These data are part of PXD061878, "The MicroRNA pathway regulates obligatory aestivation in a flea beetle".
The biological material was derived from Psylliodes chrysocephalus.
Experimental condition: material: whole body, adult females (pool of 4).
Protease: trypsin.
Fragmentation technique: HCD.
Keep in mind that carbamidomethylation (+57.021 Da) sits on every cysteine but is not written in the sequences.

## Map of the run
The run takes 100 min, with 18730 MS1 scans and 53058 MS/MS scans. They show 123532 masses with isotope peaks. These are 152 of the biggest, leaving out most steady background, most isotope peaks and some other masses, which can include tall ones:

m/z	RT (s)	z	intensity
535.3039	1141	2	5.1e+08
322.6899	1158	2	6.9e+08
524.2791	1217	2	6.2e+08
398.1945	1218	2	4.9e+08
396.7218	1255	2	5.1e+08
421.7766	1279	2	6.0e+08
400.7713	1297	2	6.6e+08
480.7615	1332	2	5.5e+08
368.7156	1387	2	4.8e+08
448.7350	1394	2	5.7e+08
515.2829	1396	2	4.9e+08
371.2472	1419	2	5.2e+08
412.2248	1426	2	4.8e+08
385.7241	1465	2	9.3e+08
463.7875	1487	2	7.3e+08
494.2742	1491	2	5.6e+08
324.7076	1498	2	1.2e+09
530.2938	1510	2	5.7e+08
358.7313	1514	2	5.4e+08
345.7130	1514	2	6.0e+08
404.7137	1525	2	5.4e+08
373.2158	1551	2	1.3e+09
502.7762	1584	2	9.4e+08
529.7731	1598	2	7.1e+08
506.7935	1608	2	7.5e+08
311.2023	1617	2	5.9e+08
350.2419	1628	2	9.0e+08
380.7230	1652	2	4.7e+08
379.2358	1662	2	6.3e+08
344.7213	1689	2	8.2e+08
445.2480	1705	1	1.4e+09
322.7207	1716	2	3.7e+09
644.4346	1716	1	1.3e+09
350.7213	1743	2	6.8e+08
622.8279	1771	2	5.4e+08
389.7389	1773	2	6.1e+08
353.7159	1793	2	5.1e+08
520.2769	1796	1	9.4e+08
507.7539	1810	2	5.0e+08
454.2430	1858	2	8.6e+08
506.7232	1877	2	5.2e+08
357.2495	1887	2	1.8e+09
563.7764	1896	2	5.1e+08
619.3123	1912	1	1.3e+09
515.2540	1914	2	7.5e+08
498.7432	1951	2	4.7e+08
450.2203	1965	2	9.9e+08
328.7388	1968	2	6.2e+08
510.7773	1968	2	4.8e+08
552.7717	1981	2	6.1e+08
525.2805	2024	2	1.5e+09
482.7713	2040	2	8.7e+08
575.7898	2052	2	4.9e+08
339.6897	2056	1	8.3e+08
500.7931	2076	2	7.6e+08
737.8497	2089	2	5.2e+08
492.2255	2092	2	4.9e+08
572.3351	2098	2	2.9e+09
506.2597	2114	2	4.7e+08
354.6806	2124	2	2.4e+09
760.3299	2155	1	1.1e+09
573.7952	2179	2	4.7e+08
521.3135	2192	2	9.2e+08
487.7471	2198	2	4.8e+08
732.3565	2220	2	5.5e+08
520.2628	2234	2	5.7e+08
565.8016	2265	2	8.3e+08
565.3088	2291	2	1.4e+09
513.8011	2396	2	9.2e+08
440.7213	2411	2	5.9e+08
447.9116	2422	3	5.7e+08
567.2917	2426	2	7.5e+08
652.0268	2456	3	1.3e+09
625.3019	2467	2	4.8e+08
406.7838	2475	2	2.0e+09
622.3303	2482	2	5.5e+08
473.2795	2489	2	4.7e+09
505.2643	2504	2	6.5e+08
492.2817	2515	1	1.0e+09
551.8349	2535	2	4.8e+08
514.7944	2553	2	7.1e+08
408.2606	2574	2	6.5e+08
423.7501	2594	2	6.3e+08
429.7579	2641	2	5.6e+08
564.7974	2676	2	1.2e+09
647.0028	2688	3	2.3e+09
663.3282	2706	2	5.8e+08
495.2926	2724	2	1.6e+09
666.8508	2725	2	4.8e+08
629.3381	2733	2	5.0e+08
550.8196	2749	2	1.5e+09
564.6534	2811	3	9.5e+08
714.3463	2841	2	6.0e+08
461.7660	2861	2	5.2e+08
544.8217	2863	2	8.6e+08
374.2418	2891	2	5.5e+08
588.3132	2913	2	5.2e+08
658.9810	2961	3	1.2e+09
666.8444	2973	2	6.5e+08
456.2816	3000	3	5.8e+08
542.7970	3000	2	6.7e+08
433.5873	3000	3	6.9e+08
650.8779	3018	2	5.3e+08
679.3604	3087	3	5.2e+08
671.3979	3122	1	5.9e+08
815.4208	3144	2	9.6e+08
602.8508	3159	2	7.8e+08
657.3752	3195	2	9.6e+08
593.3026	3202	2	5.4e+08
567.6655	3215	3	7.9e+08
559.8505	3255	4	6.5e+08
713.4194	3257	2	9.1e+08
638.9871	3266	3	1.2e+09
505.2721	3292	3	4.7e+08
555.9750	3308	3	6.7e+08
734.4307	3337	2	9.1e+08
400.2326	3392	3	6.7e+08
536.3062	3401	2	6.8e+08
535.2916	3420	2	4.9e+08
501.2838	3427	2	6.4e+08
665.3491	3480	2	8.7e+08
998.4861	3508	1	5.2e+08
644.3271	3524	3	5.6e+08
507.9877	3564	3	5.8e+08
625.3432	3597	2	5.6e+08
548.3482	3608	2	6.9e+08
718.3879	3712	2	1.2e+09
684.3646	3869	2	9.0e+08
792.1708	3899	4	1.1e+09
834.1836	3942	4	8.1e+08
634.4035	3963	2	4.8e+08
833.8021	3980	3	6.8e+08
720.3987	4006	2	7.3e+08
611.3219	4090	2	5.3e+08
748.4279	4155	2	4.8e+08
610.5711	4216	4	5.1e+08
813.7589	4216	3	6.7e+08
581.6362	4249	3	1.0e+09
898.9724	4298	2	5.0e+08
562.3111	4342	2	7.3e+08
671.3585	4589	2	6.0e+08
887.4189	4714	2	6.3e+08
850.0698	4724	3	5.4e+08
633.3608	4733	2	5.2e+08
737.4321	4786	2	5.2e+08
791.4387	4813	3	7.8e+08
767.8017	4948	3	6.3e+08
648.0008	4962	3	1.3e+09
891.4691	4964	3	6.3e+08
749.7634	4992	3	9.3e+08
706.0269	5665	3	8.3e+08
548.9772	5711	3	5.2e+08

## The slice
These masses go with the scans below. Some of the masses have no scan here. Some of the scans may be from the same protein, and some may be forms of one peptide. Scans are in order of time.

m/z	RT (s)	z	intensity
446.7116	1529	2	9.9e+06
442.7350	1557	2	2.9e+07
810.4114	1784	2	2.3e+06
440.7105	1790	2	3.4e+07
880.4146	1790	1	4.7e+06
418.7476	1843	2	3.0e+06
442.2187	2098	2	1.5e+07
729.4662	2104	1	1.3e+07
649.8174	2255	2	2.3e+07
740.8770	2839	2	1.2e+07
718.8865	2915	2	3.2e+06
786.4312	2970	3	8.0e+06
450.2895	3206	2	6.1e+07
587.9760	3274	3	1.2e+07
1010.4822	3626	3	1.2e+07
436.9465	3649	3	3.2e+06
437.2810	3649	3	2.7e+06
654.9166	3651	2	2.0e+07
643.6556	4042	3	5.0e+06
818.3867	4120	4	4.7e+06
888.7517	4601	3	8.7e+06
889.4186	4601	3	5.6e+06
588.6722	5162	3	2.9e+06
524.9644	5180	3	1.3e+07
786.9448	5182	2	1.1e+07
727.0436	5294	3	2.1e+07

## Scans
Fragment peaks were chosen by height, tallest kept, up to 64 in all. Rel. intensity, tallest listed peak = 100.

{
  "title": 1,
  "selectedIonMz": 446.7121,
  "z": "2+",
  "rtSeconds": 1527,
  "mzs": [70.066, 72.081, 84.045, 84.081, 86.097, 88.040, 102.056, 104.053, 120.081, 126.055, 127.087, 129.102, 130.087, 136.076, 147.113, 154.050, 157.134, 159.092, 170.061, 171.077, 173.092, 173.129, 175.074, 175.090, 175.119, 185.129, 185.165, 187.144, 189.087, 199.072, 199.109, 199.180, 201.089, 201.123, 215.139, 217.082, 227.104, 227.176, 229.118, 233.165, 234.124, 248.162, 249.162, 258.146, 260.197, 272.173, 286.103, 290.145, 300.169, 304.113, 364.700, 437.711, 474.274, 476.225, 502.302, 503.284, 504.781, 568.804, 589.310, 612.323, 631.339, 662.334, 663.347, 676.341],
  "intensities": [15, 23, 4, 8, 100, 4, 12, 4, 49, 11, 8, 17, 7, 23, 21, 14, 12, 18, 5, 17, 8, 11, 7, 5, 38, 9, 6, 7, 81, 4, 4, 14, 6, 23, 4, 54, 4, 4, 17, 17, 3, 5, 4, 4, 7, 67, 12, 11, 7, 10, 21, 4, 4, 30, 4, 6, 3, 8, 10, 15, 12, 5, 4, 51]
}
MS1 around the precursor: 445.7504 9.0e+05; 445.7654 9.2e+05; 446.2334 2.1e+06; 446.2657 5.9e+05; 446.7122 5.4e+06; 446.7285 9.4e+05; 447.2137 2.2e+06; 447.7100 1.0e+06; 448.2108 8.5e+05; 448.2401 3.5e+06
Identified fragments: 175.12 = y1 +R, 290.15 = y2 +D, 476.23 = y3 +W, 589.31 = y4 +L, 676.34 = y5 +S, 217.08 = b2 +SE, 304.11 = b3 +S, 199.07 = b2-H2O, 286.10 = b3-H2O, 189.09 = a2, 173.13 = internal SL-CO, 201.12 = internal SL, 300.17 = internal LW, 84.05 = imm. E-H2O, 86.10 = imm. L/I, 88.04 = imm. D, 102.06 = imm. E, 159.09 = imm. W
What it could be:
* SESLWDR - 0.98
Protein: Uncharacterized protein (PSYICH_LOCUS1490, A0A9P0G3D4)

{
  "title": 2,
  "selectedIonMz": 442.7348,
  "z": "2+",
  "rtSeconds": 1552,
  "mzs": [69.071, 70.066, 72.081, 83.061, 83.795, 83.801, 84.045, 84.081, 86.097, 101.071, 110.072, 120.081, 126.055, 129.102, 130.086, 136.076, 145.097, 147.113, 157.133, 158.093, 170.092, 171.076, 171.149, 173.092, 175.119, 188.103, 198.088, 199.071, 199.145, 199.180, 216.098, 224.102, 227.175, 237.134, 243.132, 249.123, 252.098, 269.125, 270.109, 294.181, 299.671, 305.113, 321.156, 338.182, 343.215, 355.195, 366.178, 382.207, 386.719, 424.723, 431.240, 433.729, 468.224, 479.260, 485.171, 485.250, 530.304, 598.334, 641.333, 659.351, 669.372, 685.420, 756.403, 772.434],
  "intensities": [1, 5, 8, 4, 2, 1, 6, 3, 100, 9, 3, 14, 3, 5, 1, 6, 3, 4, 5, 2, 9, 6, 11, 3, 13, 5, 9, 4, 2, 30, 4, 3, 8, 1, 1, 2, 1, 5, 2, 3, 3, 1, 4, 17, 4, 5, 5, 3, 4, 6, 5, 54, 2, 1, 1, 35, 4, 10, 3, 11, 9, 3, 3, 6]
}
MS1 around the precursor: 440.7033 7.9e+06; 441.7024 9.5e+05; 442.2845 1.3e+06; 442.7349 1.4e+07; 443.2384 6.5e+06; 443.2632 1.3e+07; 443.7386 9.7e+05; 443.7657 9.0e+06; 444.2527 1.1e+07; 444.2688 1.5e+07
Identified fragments: 175.12 = y1 +R, 485.25 = y3 +YF, 598.33 = y4 +L, 299.67 = y4++, 669.37 = y5 +A, 756.40 = y6 +S, 216.10 = b2 +QS, 158.09 = y1-NH3, 468.22 = y3-NH3, 198.09 = b2-H2O, 199.07 = b2-NH3, 269.13 = b3-H2O, 270.11 = b3-NH3, 382.21 = b4-H2O, 101.07 = a1, 188.10 = a2, 433.73 = prec-H2O++, 84.05 = imm. Q-NH3, 86.10 = imm. L/I, 120.08 = imm. F, 136.08 = imm. Y
What it could be:
* QSALYFR - 0.75
* QSALFYR - 0.25
Protein: Uncharacterized protein (PSYICH_LOCUS1490, A0A9P0G3D4), if the peptide is right

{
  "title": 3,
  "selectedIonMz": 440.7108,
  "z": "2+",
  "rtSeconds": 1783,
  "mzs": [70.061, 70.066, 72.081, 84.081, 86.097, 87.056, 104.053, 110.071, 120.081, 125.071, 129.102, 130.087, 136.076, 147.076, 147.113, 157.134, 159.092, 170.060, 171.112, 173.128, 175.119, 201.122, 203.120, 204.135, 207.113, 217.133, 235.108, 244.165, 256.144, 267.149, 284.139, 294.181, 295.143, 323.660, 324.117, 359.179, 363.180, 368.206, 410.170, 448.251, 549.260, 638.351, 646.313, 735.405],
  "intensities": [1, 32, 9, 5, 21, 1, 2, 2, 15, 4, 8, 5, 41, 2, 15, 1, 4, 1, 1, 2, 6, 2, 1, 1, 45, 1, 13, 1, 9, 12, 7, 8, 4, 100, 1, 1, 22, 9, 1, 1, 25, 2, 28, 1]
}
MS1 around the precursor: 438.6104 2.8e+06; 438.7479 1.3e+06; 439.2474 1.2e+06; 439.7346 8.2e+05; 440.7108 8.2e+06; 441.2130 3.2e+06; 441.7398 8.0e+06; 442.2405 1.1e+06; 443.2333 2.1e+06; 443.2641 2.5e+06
Identified fragments: 175.12 = y1 +R, 363.18 = y3 +GM, 549.26 = y4 +W, 646.31 = y5 +P, 323.66 = y5++, 359.18 = y6++ +A, 235.11 = b2 +YA, 207.11 = a2, 256.14 = internal PW-CO, 284.14 = internal PW, 70.07 = imm. P, 104.05 = imm. M, 136.08 = imm. Y, 159.09 = imm. W
What it could be:
* YAPWGMR - 0.98
Protein: Uncharacterized protein (PSYICH_LOCUS1490, A0A9P0G3D4)

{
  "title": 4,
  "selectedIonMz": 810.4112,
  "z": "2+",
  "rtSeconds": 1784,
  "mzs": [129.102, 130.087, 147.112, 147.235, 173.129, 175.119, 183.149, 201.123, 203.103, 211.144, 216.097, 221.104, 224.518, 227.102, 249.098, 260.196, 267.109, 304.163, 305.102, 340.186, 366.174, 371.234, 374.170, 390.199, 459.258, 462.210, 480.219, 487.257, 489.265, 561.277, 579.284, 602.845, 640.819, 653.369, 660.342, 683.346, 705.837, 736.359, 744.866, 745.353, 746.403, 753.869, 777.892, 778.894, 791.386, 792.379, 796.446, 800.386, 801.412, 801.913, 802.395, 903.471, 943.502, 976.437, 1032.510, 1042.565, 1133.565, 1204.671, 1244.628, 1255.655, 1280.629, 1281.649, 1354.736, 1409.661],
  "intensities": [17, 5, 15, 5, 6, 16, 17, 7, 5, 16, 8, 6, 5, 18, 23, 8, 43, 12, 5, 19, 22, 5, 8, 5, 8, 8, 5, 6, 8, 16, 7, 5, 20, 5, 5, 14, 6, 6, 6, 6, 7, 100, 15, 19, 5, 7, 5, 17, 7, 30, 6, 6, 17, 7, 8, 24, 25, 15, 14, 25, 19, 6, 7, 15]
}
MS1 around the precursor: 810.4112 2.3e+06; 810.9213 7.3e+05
Identified fragments: 147.11 = y1 +K, 260.20 = y2 +L, 903.47 = y7, 1032.51 = y8 +E, 1133.57 = y9 +T, 1280.63 = y10 +F, 640.82 = y10++, 1409.66 = y11 +E, 753.87 = y12++ +P, 211.14 = b2 +LP, 340.19 = b3 +E, 487.26 = b4 +F, 129.10 = y1-H2O, 130.09 = y1-NH3, 744.87 = y12-H2O++, 745.35 = y12-NH3++, 183.15 = a2, 459.26 = a4, 801.41 = prec-H2O++, 374.17 = internal PEF
What it could be:
* LPEFTEEEKEQLK - 0.99
Protein: Uncharacterized protein (PSYICH_LOCUS1490, A0A9P0G3D4)

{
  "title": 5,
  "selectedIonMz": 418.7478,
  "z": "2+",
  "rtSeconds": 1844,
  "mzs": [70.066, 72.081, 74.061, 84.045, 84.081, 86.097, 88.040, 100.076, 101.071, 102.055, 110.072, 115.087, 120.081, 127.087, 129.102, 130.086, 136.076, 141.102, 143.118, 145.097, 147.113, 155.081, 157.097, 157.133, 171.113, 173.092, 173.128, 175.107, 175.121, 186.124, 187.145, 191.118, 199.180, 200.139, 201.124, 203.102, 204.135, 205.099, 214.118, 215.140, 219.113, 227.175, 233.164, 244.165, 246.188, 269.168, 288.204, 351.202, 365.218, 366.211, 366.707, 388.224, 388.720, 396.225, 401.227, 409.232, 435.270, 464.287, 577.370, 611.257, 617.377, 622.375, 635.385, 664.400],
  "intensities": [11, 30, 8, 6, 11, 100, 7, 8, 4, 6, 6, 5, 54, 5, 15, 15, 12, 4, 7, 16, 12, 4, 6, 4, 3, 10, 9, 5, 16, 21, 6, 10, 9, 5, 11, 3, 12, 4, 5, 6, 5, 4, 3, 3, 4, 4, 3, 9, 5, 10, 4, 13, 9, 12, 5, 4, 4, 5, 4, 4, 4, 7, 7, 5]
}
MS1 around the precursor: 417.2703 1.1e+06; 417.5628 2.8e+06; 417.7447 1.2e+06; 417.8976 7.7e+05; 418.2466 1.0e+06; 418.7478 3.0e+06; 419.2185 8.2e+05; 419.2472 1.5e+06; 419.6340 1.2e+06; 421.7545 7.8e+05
Identified fragments: 147.11 = y1 +K, 204.14 = y2 +G, 351.20 = y3 +F, 464.29 = y4 +I, 577.37 = y5 +L, 664.40 = y6 +S, 173.09 = b2 +AT, 129.10 = y1-H2O, 130.09 = y1-NH3, 186.12 = y2-H2O, 155.08 = b2-H2O, 145.10 = a2, 74.06 = imm. T, 84.08 = imm. K-NH3, 86.10 = imm. L/I, 120.08 = imm. F
What it could be:
* ATSLIFGK - 0.99
Protein: Chitin-binding type-2 domain-containing protein (PSYICH_LOCUS3872, A0A9P0CPJ9)

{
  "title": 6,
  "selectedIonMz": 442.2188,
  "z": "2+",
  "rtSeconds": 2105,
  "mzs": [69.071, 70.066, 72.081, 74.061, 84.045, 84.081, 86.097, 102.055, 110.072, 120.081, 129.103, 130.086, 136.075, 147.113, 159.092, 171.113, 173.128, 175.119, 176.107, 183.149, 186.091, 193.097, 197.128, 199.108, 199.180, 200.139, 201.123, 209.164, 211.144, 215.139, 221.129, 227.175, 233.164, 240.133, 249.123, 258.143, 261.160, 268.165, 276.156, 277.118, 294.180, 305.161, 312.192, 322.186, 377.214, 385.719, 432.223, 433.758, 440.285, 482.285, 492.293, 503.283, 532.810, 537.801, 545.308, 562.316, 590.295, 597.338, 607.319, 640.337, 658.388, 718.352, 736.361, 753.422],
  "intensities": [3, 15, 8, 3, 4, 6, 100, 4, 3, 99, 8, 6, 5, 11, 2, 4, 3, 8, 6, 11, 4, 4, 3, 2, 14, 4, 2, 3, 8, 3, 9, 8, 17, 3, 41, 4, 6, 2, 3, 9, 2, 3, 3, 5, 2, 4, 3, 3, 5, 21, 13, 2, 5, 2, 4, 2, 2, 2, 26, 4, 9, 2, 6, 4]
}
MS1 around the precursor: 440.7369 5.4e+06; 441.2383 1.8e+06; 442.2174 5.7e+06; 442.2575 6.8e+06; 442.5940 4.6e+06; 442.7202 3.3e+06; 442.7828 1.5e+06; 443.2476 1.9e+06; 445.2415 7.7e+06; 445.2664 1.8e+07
Identified fragments: nothing assigned
What it could be: no confident match

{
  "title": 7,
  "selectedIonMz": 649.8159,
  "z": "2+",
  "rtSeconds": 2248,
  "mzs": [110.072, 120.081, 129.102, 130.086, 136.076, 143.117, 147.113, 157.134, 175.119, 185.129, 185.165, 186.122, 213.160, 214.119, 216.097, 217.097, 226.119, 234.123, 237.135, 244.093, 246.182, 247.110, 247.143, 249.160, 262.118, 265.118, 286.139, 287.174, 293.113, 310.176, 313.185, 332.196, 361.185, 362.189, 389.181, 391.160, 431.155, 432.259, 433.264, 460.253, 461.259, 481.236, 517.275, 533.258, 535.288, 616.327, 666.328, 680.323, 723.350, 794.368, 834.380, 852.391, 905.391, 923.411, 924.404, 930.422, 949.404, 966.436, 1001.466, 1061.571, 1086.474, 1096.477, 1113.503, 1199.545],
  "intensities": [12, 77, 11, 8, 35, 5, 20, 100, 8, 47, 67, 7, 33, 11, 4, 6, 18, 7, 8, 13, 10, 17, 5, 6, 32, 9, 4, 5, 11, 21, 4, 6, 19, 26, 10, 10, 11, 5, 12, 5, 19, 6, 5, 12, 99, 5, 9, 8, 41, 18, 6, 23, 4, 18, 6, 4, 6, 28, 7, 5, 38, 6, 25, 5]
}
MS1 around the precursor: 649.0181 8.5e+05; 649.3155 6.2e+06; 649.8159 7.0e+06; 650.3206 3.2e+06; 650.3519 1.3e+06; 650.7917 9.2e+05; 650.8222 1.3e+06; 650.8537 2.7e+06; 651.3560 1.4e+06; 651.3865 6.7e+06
Identified fragments: 147.11 = y1 +K, 246.18 = y2 +V, 533.26 = y5 +GDD, 680.32 = y6 +F, 794.37 = y7 +N, 923.41 = y8 +E, 1086.47 = y9 +Y, 213.16 = b2 +VL, 129.10 = y1-H2O, 130.09 = y1-NH3, 185.17 = a2, 391.16 = internal ENF, 120.08 = imm. F, 136.08 = imm. Y
What it could be:
* VLYENFGDDVK - 0.99
Protein: Uncharacterized protein (PSYICH_LOCUS1490, A0A9P0G3D4)
Another precursor seems to contribute: AIFNEGMPQYK/2 at m/z 649.32, with 185.13 = b2, 310.18 = y2, 332.20 = b3, 535.29 = y4, 666.33 = y5, 723.35 = y6, 852.39 = y7, 966.44 = y8, 1113.50 = y9

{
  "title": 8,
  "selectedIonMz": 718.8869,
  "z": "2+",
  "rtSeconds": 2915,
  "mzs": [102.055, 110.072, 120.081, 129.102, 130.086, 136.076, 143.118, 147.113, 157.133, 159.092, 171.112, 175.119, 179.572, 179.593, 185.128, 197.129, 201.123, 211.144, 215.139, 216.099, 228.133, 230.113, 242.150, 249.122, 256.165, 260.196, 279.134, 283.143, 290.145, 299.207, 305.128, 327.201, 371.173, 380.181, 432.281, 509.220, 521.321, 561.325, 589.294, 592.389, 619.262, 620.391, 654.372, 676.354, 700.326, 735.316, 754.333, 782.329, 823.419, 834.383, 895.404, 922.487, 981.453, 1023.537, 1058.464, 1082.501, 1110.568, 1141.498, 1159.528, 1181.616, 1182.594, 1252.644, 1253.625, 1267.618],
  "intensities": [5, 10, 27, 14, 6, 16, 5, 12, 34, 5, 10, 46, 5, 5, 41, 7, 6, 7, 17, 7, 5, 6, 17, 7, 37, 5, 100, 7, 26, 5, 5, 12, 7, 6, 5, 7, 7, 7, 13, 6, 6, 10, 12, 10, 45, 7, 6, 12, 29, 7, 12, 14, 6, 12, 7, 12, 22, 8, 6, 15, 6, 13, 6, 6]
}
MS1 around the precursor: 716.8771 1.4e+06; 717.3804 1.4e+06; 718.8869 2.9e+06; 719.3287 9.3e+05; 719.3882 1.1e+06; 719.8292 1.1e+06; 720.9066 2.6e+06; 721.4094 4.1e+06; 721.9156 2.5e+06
Identified fragments: 147.11 = y1 +K, 260.20 = y2 +I, 432.28 = y4 +AT, 561.33 = y5 +E, 676.35 = y6 +D, 823.42 = y7 +F, 922.49 = y8 +V, 1023.54 = y9 +T, 1110.57 = y10 +S, 1181.62 = y11 +A, 1252.64 = y12 +A, 185.13 = b2 +AL, 256.17 = b3 +A, 327.20 = b4 +A, 129.10 = y1-H2O, 130.09 = y1-NH3, 157.13 = a2, 299.21 = a4, 230.11 = internal AAS, 102.06 = imm. E, 120.08 = imm. F
What it could be:
* ALAASTVFDEATIK - 0.99
Protein: 26S proteasome non-ATPase regulatory subunit 5 (PSYICH_LOCUS7374, A0A9P0GAH8)

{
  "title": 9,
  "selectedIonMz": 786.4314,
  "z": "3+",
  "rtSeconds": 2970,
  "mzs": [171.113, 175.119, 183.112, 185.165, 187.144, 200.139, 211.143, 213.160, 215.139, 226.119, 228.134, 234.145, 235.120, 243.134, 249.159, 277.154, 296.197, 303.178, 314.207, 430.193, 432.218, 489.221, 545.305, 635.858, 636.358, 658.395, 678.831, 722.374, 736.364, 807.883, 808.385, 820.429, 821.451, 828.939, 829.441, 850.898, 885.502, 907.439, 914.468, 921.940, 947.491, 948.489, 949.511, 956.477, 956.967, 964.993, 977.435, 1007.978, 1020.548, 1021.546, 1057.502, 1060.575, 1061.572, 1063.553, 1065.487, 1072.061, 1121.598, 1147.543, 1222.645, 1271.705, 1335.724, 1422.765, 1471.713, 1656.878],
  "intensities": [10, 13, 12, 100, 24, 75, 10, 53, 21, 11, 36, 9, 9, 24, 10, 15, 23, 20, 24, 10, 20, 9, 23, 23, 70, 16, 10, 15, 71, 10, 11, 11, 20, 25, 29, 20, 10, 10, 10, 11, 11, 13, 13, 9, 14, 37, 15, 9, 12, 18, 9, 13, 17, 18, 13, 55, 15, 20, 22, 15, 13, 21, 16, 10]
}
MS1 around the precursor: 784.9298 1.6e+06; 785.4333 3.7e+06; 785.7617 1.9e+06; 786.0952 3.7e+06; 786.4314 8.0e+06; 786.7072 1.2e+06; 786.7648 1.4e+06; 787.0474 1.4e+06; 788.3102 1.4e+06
Identified fragments: 175.12 = y1 +R, 303.18 = y2 +Q, 432.22 = y3 +E, 545.31 = y4 +I, 658.40 = y5 +L, 821.45 = y6 +Y, 949.51 = y7 +Q, 1121.60 = y9 +TA, 1222.65 = y10 +T, 1422.77 = y12 +SI, 1656.88 = y14 +PH, 828.94 = y14++, 914.47 = y16++ +GN, 964.99 = y17++ +T, 1021.55 = y18++ +I, 1072.06 = y19++ +T, 213.16 = b2 +IV, 314.21 = b3 +T, 1020.55 = b10, 1335.72 = b13 +ITT, 820.43 = y14-NH3++, 956.48 = y17-NH3++, 1063.55 = y19-NH3++, 296.20 = b3-H2O, 185.17 = a2, 187.14 = internal TI-CO, 215.14 = internal TI, 235.12 = internal PH, 243.13 = internal IE, 249.16 = internal YL-CO, 277.15 = internal YL, 829.44 = y14++ isotope
What it could be:
* IVTITGNPHSITTAQYLIEQR selected as M+2 - 0.99
Protein: K Homology domain-containing protein (PSYICH_LOCUS11278, A0A9P0D5A4)

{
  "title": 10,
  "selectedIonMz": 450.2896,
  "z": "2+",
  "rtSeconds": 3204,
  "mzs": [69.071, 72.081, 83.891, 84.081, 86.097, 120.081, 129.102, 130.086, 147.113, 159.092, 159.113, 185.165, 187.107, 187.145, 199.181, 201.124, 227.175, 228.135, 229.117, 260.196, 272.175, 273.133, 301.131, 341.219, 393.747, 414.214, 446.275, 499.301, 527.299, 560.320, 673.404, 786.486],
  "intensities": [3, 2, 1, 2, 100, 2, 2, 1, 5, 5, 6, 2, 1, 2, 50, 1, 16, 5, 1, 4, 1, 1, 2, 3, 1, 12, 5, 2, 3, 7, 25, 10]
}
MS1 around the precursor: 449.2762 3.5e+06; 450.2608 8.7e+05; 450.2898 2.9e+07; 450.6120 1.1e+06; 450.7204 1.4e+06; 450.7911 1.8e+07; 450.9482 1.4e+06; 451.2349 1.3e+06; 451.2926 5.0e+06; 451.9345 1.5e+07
Identified fragments: 147.11 = y1 +K, 260.20 = y2 +I, 446.28 = y3 +W, 560.32 = y4 +N, 673.40 = y5 +L, 786.49 = y6 +L, 393.75 = y6++, 227.18 = b2 +IL, 129.10 = y1-H2O, 130.09 = y1-NH3, 199.18 = a2, 228.14 = internal LN, 273.13 = internal NW-CO, 301.13 = internal NW, 341.22 = internal LLN, 414.21 = internal LNW, 527.30 = internal LLNW, 84.08 = imm. K-NH3, 86.10 = imm. L/I, 159.09 = imm. W
What it could be:
* ILLNWIK - 0.99
Protein: Uncharacterized protein (PSYICH_LOCUS1490, A0A9P0G3D4)

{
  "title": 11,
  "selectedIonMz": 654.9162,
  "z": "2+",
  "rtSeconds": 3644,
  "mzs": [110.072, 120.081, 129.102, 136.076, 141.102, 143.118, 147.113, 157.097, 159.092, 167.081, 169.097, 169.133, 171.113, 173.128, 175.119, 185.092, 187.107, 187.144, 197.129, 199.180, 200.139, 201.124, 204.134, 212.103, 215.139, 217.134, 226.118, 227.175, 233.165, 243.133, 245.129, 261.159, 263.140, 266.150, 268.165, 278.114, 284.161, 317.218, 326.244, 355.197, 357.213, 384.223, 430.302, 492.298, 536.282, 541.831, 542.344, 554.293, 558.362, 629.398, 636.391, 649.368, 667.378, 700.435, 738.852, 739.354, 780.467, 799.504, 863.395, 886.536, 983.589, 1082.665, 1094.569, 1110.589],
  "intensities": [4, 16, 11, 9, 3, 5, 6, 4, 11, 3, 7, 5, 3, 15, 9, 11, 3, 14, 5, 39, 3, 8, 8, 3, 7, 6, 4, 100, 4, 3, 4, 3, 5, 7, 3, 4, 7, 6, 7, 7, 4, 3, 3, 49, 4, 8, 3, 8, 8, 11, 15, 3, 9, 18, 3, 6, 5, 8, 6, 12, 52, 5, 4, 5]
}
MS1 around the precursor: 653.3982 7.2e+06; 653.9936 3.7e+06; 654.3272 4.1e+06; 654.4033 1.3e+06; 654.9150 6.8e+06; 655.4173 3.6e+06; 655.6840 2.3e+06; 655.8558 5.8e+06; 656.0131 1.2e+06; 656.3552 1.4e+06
Identified fragments: 147.11 = y1 +K, 204.13 = y2 +G, 317.22 = y3 +I, 430.30 = y4 +I, 558.36 = y6 +GA, 629.40 = y7 +A, 700.44 = y8 +A, 799.50 = y9 +V, 886.54 = y10 +S, 983.59 = y11 +P, 492.30 = y11++, 1082.67 = y12 +V, 541.83 = y12++, 227.18 = b2 +LL, 326.24 = b3 +V, 129.10 = y1-H2O, 187.11 = y2-NH3, 199.18 = a2, 143.12 = internal VA-CO, 157.10 = internal PS-CO, 167.08 = internal PS-H2O, 169.13 = internal VP-CO, 171.11 = internal VA, 185.09 = internal PS, 197.13 = internal VP, 266.15 = internal VPS-H2O, 284.16 = internal VPS, 355.20 = internal PSVA
What it could be:
* LLVPSVAAGAIIGK - 0.99
Protein: K Homology domain-containing protein (PSYICH_LOCUS11278, A0A9P0D5A4)

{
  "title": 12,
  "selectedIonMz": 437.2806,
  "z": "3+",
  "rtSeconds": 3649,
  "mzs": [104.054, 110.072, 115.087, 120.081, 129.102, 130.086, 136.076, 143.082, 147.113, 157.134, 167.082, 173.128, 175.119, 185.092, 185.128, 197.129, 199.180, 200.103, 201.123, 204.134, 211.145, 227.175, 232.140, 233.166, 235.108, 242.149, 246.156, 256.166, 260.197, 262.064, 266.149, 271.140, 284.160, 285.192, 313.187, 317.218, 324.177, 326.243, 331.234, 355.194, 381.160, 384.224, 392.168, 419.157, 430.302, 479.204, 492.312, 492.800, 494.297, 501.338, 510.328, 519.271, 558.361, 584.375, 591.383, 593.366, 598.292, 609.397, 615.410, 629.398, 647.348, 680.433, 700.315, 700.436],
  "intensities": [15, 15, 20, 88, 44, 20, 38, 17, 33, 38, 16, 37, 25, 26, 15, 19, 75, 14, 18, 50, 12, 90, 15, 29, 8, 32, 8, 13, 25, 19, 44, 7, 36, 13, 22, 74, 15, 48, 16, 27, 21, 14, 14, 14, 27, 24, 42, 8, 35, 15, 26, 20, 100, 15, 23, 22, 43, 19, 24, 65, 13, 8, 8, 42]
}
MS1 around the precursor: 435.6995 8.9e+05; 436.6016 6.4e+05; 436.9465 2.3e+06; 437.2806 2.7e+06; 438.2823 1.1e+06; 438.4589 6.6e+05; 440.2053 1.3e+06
Identified fragments: 147.11 = y1 +K, 204.13 = y2 +G, 317.22 = y3 +I, 430.30 = y4 +I, 501.34 = y5 +A, 558.36 = y6 +G, 629.40 = y7 +A, 700.44 = y8 +A, 227.18 = b2 +LL, 326.24 = b3 +V, 510.33 = b5 +PS, 609.40 = b6 +V, 680.43 = b7 +A, 129.10 = y1-H2O, 130.09 = y1-NH3, 591.38 = b6-H2O, 199.18 = a2, 115.09 = internal AA-CO, 143.08 = internal AA, 157.13 = internal AI-CO, 167.08 = internal PS-H2O, 185.09 = internal PS, 185.13 = internal AI, 197.13 = internal VP, 200.10 = internal AAG, 242.15 = internal VAA, 266.15 = internal VPS-H2O, 271.14 = internal AAGA, 284.16 = internal VPS, 313.19 = internal AGAI
What it could be:
* LLVPSVAAGAIIGK selected as M+1 - 0.99
Protein: K Homology domain-containing protein (PSYICH_LOCUS11278, A0A9P0D5A4)

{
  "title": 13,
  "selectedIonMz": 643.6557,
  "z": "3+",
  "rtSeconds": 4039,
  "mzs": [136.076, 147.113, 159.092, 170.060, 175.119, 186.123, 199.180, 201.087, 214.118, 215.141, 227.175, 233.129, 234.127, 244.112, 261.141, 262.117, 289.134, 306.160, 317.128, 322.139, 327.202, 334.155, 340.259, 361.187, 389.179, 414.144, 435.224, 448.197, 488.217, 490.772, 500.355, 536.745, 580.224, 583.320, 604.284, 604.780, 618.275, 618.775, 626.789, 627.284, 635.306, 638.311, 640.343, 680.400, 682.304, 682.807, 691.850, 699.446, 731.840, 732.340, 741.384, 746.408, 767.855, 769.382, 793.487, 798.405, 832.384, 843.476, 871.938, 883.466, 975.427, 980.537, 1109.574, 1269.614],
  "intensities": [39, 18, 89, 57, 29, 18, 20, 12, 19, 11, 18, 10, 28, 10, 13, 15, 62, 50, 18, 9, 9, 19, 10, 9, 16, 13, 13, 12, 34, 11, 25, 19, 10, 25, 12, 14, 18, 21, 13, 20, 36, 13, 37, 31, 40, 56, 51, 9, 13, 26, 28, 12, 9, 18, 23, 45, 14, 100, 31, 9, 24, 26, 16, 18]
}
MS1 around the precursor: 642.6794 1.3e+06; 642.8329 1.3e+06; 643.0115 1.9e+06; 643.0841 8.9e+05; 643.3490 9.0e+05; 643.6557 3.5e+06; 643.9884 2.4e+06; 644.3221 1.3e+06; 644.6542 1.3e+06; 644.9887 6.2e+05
Identified fragments: 175.12 = y1 +R, 500.36 = y4 +VII, 843.48 = y7 +PMD, 980.54 = y8 +H, 490.77 = y8++, 1109.57 = y9 +E, 1269.61 = y10 +C, 635.31 = y10++, 691.85 = y11++ +L, 741.38 = y12++ +V, 798.41 = y13++ +N, 871.94 = y14++ +F, 334.16 = b2 +WF, 448.20 = b3 +N, 626.79 = y10-NH3++, 306.16 = a2, 327.20 = internal NVL, 361.19 = internal FNV, 159.09 = imm. W
What it could be:
* WFNVLCEHPMDVIIR - 0.99
Protein: 26S proteasome non-ATPase regulatory subunit 5 (PSYICH_LOCUS7374, A0A9P0GAH8)

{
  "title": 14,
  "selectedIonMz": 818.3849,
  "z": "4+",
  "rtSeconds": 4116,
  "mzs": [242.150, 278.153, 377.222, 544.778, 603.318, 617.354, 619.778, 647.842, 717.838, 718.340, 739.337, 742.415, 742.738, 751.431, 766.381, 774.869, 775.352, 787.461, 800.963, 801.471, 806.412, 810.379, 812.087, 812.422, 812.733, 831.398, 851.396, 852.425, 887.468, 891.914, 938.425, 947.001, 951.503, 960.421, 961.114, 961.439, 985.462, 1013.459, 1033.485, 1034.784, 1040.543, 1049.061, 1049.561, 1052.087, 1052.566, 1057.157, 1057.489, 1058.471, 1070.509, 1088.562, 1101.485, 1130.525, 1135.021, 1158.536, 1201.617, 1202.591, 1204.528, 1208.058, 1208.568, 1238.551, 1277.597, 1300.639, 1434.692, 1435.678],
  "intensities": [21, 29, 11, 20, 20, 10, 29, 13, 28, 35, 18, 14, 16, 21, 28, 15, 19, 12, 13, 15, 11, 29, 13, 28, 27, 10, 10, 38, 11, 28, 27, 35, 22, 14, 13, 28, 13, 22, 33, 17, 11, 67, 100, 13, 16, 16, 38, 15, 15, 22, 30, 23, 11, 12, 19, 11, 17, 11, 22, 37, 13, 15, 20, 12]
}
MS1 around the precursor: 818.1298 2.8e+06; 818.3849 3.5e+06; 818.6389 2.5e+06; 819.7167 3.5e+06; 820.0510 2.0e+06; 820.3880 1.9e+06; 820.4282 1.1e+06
Identified fragments: 278.15 = y2 +MK, 377.22 = y3 +V, 603.32 = y5 +PE, 766.38 = y6 +Y, 938.43 = y8 +GD, 1101.49 = y9 +Y, 1238.55 = y10 +H, 619.78 = y10++, 1434.69 = y12 +PV, 717.84 = y12++, 774.87 = y13++ +N, 810.38 = y14++ +A, 891.91 = y15++ +Y, 1013.46 = y17++ +GW, 1208.06 = y20++ +FEL, 851.40 = y21+++ +H, 1033.49 = y26+++, 1057.16 = y27+++ +A, 242.15 = b3 +VAA, 1130.53 = b10, 1300.64 = b12 +LG, 718.34 = y12++ isotope, 1057.49 = y27+++ isotope, 1208.57 = y20++ isotope
What it could be:
* VAAEQAFHFELGWYANPVHYGDYPEVMK selected as M+2 - 0.99
Protein: Uncharacterized protein (PSYICH_LOCUS1490, A0A9P0G3D4)

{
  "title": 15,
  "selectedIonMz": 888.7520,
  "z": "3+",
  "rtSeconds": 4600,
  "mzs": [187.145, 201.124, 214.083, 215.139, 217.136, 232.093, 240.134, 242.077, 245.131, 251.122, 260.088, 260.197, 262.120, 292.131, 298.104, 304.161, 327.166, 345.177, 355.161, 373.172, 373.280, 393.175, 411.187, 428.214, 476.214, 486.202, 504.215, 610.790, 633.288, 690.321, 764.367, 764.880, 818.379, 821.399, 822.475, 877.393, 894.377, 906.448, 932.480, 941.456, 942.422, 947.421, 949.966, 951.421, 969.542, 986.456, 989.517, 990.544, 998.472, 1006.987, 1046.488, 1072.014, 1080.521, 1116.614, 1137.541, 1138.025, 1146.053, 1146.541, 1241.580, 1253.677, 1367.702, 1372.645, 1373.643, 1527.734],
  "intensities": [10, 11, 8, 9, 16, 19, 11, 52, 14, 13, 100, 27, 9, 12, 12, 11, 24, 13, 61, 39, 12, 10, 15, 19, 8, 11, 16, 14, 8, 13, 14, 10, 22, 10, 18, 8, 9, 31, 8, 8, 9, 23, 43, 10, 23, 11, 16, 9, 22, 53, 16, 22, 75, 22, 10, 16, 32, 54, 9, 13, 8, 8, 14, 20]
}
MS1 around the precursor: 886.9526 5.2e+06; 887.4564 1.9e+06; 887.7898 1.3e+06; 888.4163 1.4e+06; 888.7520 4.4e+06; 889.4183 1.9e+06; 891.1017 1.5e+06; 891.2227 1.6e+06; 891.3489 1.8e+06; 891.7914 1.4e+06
Identified fragments: 260.20 = y2 +IK, 373.28 = y3 +L, 187.15 = y3++, 822.48 = y7, 969.54 = y8 +F, 1116.61 = y9 +F, 1253.68 = y10 +H, 1367.70 = y11 +N, 1527.73 = y12 +C, 764.37 = y12++, 906.45 = y15++ +GNI, 949.97 = y16++ +S, 1006.99 = y17++ +N, 1080.52 = y18++ +F, 1146.05 = y19++ +M, 260.09 = b3 +DGS, 373.17 = b4 +L, 504.22 = b5 +M, 941.46 = y16-NH3++, 998.47 = y17-NH3++, 1072.01 = y18-NH3++, 1137.54 = y19-NH3++, 242.08 = b3-H2O, 355.16 = b4-H2O, 486.20 = b5-H2O, 232.09 = a3, 345.18 = a4, 201.12 = internal SL, 217.14 = internal LM-CO, 245.13 = internal LM, 262.12 = internal FN
What it could be:
* DGSLMFNSGNICNHFFSTNFLIK selected as M+1 - 0.90
Protein: UDP-N-acetylglucosamine diphosphorylase (PSYICH_LOCUS107, A0A9P0CA59)

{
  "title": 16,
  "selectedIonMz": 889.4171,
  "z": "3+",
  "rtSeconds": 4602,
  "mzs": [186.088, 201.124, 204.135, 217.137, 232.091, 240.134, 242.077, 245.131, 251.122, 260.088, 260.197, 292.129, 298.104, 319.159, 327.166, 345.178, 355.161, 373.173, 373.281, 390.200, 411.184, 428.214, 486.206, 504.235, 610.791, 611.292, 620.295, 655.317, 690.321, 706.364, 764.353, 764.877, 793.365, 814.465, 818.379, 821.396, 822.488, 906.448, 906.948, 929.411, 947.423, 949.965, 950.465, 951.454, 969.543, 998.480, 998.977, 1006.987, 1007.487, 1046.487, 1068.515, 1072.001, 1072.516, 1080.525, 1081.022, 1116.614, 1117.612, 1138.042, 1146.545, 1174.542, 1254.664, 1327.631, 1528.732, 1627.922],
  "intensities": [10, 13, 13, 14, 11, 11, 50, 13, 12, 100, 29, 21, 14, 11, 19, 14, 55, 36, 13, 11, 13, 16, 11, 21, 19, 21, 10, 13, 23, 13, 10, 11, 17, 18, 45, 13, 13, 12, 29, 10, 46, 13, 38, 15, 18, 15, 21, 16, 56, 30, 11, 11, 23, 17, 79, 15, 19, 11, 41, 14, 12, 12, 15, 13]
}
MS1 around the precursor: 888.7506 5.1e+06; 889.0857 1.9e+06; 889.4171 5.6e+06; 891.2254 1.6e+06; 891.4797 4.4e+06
Identified fragments: 204.14 = y2 +GK, 319.16 = y3 +D, 390.20 = y4 +A, 504.24 = y5 +N, 690.32 = y6 +W, 818.38 = y8 +GA, 947.42 = y9 +E, 1046.49 = y10 +V, 1174.54 = y11 +Q, 245.13 = b2 +FP, 706.36 = b6, 1068.52 = b10, 1327.63 = b13 +TSA, 373.17 = y4-NH3, 929.41 = y9-H2O, 217.14 = a2, 292.13 = internal FGS
What it could be:
* FPSNFLFGSATSAYQVEGAWNADGK selected as M+2 - 0.99
Protein: Uncharacterized protein (PSYICH_LOCUS1490, A0A9P0G3D4)

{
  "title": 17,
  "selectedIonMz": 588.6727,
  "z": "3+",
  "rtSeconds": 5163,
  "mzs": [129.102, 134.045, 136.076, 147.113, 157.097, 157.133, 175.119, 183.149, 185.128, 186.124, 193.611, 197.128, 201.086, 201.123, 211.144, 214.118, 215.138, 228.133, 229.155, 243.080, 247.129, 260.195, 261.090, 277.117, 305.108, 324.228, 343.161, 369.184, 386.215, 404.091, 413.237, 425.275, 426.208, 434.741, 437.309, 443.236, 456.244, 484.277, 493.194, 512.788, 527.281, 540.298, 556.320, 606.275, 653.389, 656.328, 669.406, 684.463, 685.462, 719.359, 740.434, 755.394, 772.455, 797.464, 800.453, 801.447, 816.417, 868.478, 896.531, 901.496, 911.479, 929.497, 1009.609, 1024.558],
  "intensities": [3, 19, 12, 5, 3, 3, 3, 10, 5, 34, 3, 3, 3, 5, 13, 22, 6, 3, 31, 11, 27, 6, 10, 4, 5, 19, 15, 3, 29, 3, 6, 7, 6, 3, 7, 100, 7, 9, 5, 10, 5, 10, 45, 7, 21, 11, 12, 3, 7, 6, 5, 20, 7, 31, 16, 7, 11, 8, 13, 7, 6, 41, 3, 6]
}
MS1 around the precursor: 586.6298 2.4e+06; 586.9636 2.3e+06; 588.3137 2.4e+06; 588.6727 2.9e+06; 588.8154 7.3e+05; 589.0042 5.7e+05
Identified fragments: 175.12 = y1 +R, 386.22 = y4 +PGG, 193.61 = y4++, 443.24 = y5 +G, 556.32 = y6 +L, 669.41 = y7 +I, 740.43 = y8 +A, 797.46 = y9 +G, 896.53 = y10 +V, 1009.61 = y11 +I, 214.12 = b2 +NV, 343.16 = b3 +E, 456.24 = b4 +I, 527.28 = b5 +A, 656.33 = b6 +E, 755.39 = b7 +V, 868.48 = b8 +I, 1024.56 = b10 +VG, 369.18 = y4-NH3, 426.21 = y5-NH3, 186.12 = a2, 129.10 = internal VG-CO, 157.10 = internal VG, 157.13 = internal IA-CO, 185.13 = internal IA, 201.09 = internal AE, 228.13 = internal VGA, 413.24 = internal VEIA
What it could be:
* NVEIAEVIVGAILGPGGR - 0.99
Protein: K Homology domain-containing protein (PSYICH_LOCUS11278, A0A9P0D5A4)

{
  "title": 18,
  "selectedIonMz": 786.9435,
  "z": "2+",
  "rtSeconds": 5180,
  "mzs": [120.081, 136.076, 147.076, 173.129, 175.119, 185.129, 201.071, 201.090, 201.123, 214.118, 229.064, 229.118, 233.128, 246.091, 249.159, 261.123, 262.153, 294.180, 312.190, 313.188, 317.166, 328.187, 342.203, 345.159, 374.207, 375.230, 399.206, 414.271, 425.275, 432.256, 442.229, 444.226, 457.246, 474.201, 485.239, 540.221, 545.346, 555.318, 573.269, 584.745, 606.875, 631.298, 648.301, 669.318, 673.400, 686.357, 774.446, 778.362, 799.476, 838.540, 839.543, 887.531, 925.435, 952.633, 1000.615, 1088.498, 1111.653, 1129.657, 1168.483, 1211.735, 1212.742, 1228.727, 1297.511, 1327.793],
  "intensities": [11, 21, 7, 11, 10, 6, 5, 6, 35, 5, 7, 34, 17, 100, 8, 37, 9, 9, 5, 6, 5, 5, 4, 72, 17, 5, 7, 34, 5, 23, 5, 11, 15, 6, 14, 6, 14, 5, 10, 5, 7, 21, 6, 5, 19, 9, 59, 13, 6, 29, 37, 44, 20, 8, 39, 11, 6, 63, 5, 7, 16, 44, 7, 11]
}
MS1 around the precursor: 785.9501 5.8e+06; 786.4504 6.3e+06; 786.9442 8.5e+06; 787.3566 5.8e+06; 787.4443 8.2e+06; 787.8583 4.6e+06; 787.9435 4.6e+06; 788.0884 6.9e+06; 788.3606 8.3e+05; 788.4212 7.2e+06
Identified fragments: 175.12 = y1 +R, 262.15 = y2 +S, 432.26 = y4 +GL, 545.35 = y5 +L, 673.40 = y6 +Q, 774.45 = y7 +T, 887.53 = y8 +L, 1000.62 = y9 +L, 1129.66 = y10 +E, 1228.73 = y11 +V, 1327.79 = y12 +V, 246.09 = b2 +MN, 345.16 = b3 +V, 444.23 = b4 +V, 573.27 = b5 +E, 686.36 = b6 +L, 1111.65 = y10-H2O, 229.06 = b2-NH3, 317.17 = a3, 173.13 = internal LS-CO, 201.12 = internal LS, 214.12 = internal NV, 229.12 = internal VE, 313.19 = internal NVV, 328.19 = internal VVE, 342.20 = internal VEL, 442.23 = internal NVVE
What it could be:
* MNVVELLTQLGLSR - 0.99
Protein: 26S proteasome non-ATPase regulatory subunit 5 (PSYICH_LOCUS7374, A0A9P0GAH8)

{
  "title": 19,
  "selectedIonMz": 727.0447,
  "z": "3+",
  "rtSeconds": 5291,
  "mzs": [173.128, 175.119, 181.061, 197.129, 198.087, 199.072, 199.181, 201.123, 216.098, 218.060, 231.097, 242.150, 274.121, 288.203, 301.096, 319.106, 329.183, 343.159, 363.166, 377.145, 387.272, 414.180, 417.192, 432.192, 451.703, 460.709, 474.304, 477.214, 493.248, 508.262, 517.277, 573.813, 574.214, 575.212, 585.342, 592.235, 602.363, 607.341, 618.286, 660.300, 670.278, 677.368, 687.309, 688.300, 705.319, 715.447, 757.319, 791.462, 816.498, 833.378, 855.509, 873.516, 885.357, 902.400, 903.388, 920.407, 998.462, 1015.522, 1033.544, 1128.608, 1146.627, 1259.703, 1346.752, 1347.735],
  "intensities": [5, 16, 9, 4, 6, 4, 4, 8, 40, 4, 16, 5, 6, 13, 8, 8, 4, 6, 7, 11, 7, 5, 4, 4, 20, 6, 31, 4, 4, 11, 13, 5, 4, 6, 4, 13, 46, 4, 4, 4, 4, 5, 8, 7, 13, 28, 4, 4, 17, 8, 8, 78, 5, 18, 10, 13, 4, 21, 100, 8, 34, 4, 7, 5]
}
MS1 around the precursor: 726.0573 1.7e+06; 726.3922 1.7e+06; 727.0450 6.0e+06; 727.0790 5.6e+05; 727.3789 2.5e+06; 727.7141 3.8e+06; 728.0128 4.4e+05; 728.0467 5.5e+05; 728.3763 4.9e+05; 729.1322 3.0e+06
Identified fragments: nothing assigned
What it could be: unassigned

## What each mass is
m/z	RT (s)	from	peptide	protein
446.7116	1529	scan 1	SESLWDR	Uncharacterized protein (A0A9P0G3D4)
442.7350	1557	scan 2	QSALYFR (uncertain)	Uncharacterized protein (A0A9P0G3D4), if the peptide is right
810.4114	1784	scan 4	LPEFTEEEKEQLK	Uncharacterized protein (A0A9P0G3D4)
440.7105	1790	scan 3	YAPWGMR	Uncharacterized protein (A0A9P0G3D4)
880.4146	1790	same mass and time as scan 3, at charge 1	YAPWGMR	Uncharacterized protein (A0A9P0G3D4)
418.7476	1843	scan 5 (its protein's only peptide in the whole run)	ATSLIFGK	Chitin-binding type-2 domain-containing protein (A0A9P0CPJ9) (rests on one peptide)
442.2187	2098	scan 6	no label	-
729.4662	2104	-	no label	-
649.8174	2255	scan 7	VLYENFGDDVK	Uncharacterized protein (A0A9P0G3D4)
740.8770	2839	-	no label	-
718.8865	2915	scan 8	ALAASTVFDEATIK	26S proteasome non-ATPase regulatory subunit 5 (A0A9P0GAH8)
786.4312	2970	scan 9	IVTITGNPHSITTAQYLIEQR selected as M+2	K Homology domain-containing protein (A0A9P0D5A4)
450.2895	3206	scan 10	ILLNWIK	Uncharacterized protein (A0A9P0G3D4)
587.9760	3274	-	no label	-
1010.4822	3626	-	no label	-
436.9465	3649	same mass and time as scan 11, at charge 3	LLVPSVAAGAIIGK	K Homology domain-containing protein (A0A9P0D5A4)
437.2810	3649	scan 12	LLVPSVAAGAIIGK selected as M+1	K Homology domain-containing protein (A0A9P0D5A4)
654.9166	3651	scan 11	LLVPSVAAGAIIGK	K Homology domain-containing protein (A0A9P0D5A4)
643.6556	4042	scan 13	WFNVLCEHPMDVIIR	26S proteasome non-ATPase regulatory subunit 5 (A0A9P0GAH8)
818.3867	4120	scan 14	VAAEQAFHFELGWYANPVHYGDYPEVMK selected as M+2	Uncharacterized protein (A0A9P0G3D4)
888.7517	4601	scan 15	DGSLMFNSGNICNHFFSTNFLIK selected as M+1	UDP-N-acetylglucosamine diphosphorylase (A0A9P0CA59)
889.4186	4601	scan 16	FPSNFLFGSATSAYQVEGAWNADGK selected as M+2	Uncharacterized protein (A0A9P0G3D4)
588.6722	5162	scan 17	NVEIAEVIVGAILGPGGR	K Homology domain-containing protein (A0A9P0D5A4)
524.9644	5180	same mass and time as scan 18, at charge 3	MNVVELLTQLGLSR	26S proteasome non-ATPase regulatory subunit 5 (A0A9P0GAH8)
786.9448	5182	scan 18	MNVVELLTQLGLSR	26S proteasome non-ATPase regulatory subunit 5 (A0A9P0GAH8)
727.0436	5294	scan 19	no label	-

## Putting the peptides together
- Scans 1, 3, 4, 7, 10, 14 and 16: 7 peptides of Uncharacterized protein (PSYICH_LOCUS1490, A0A9P0G3D4). These scans cover residues 27-58, 172-182, 264-291, 308-320 and 374-387 of its 495 residues. Scan 2 may belong here too.
- Scans 8, 13 and 18: 3 peptides of 26S proteasome non-ATPase regulatory subunit 5 (PSYICH_LOCUS7374, A0A9P0GAH8). These scans cover residues 239-252, 398-412 and 473-486 of its 511 residues.
- Scans 9, 11, 12 and 17: 3 peptides of K Homology domain-containing protein (PSYICH_LOCUS11278, A0A9P0D5A4). These scans cover residues 61-74, 451-468 and 497-517 of its 537 residues.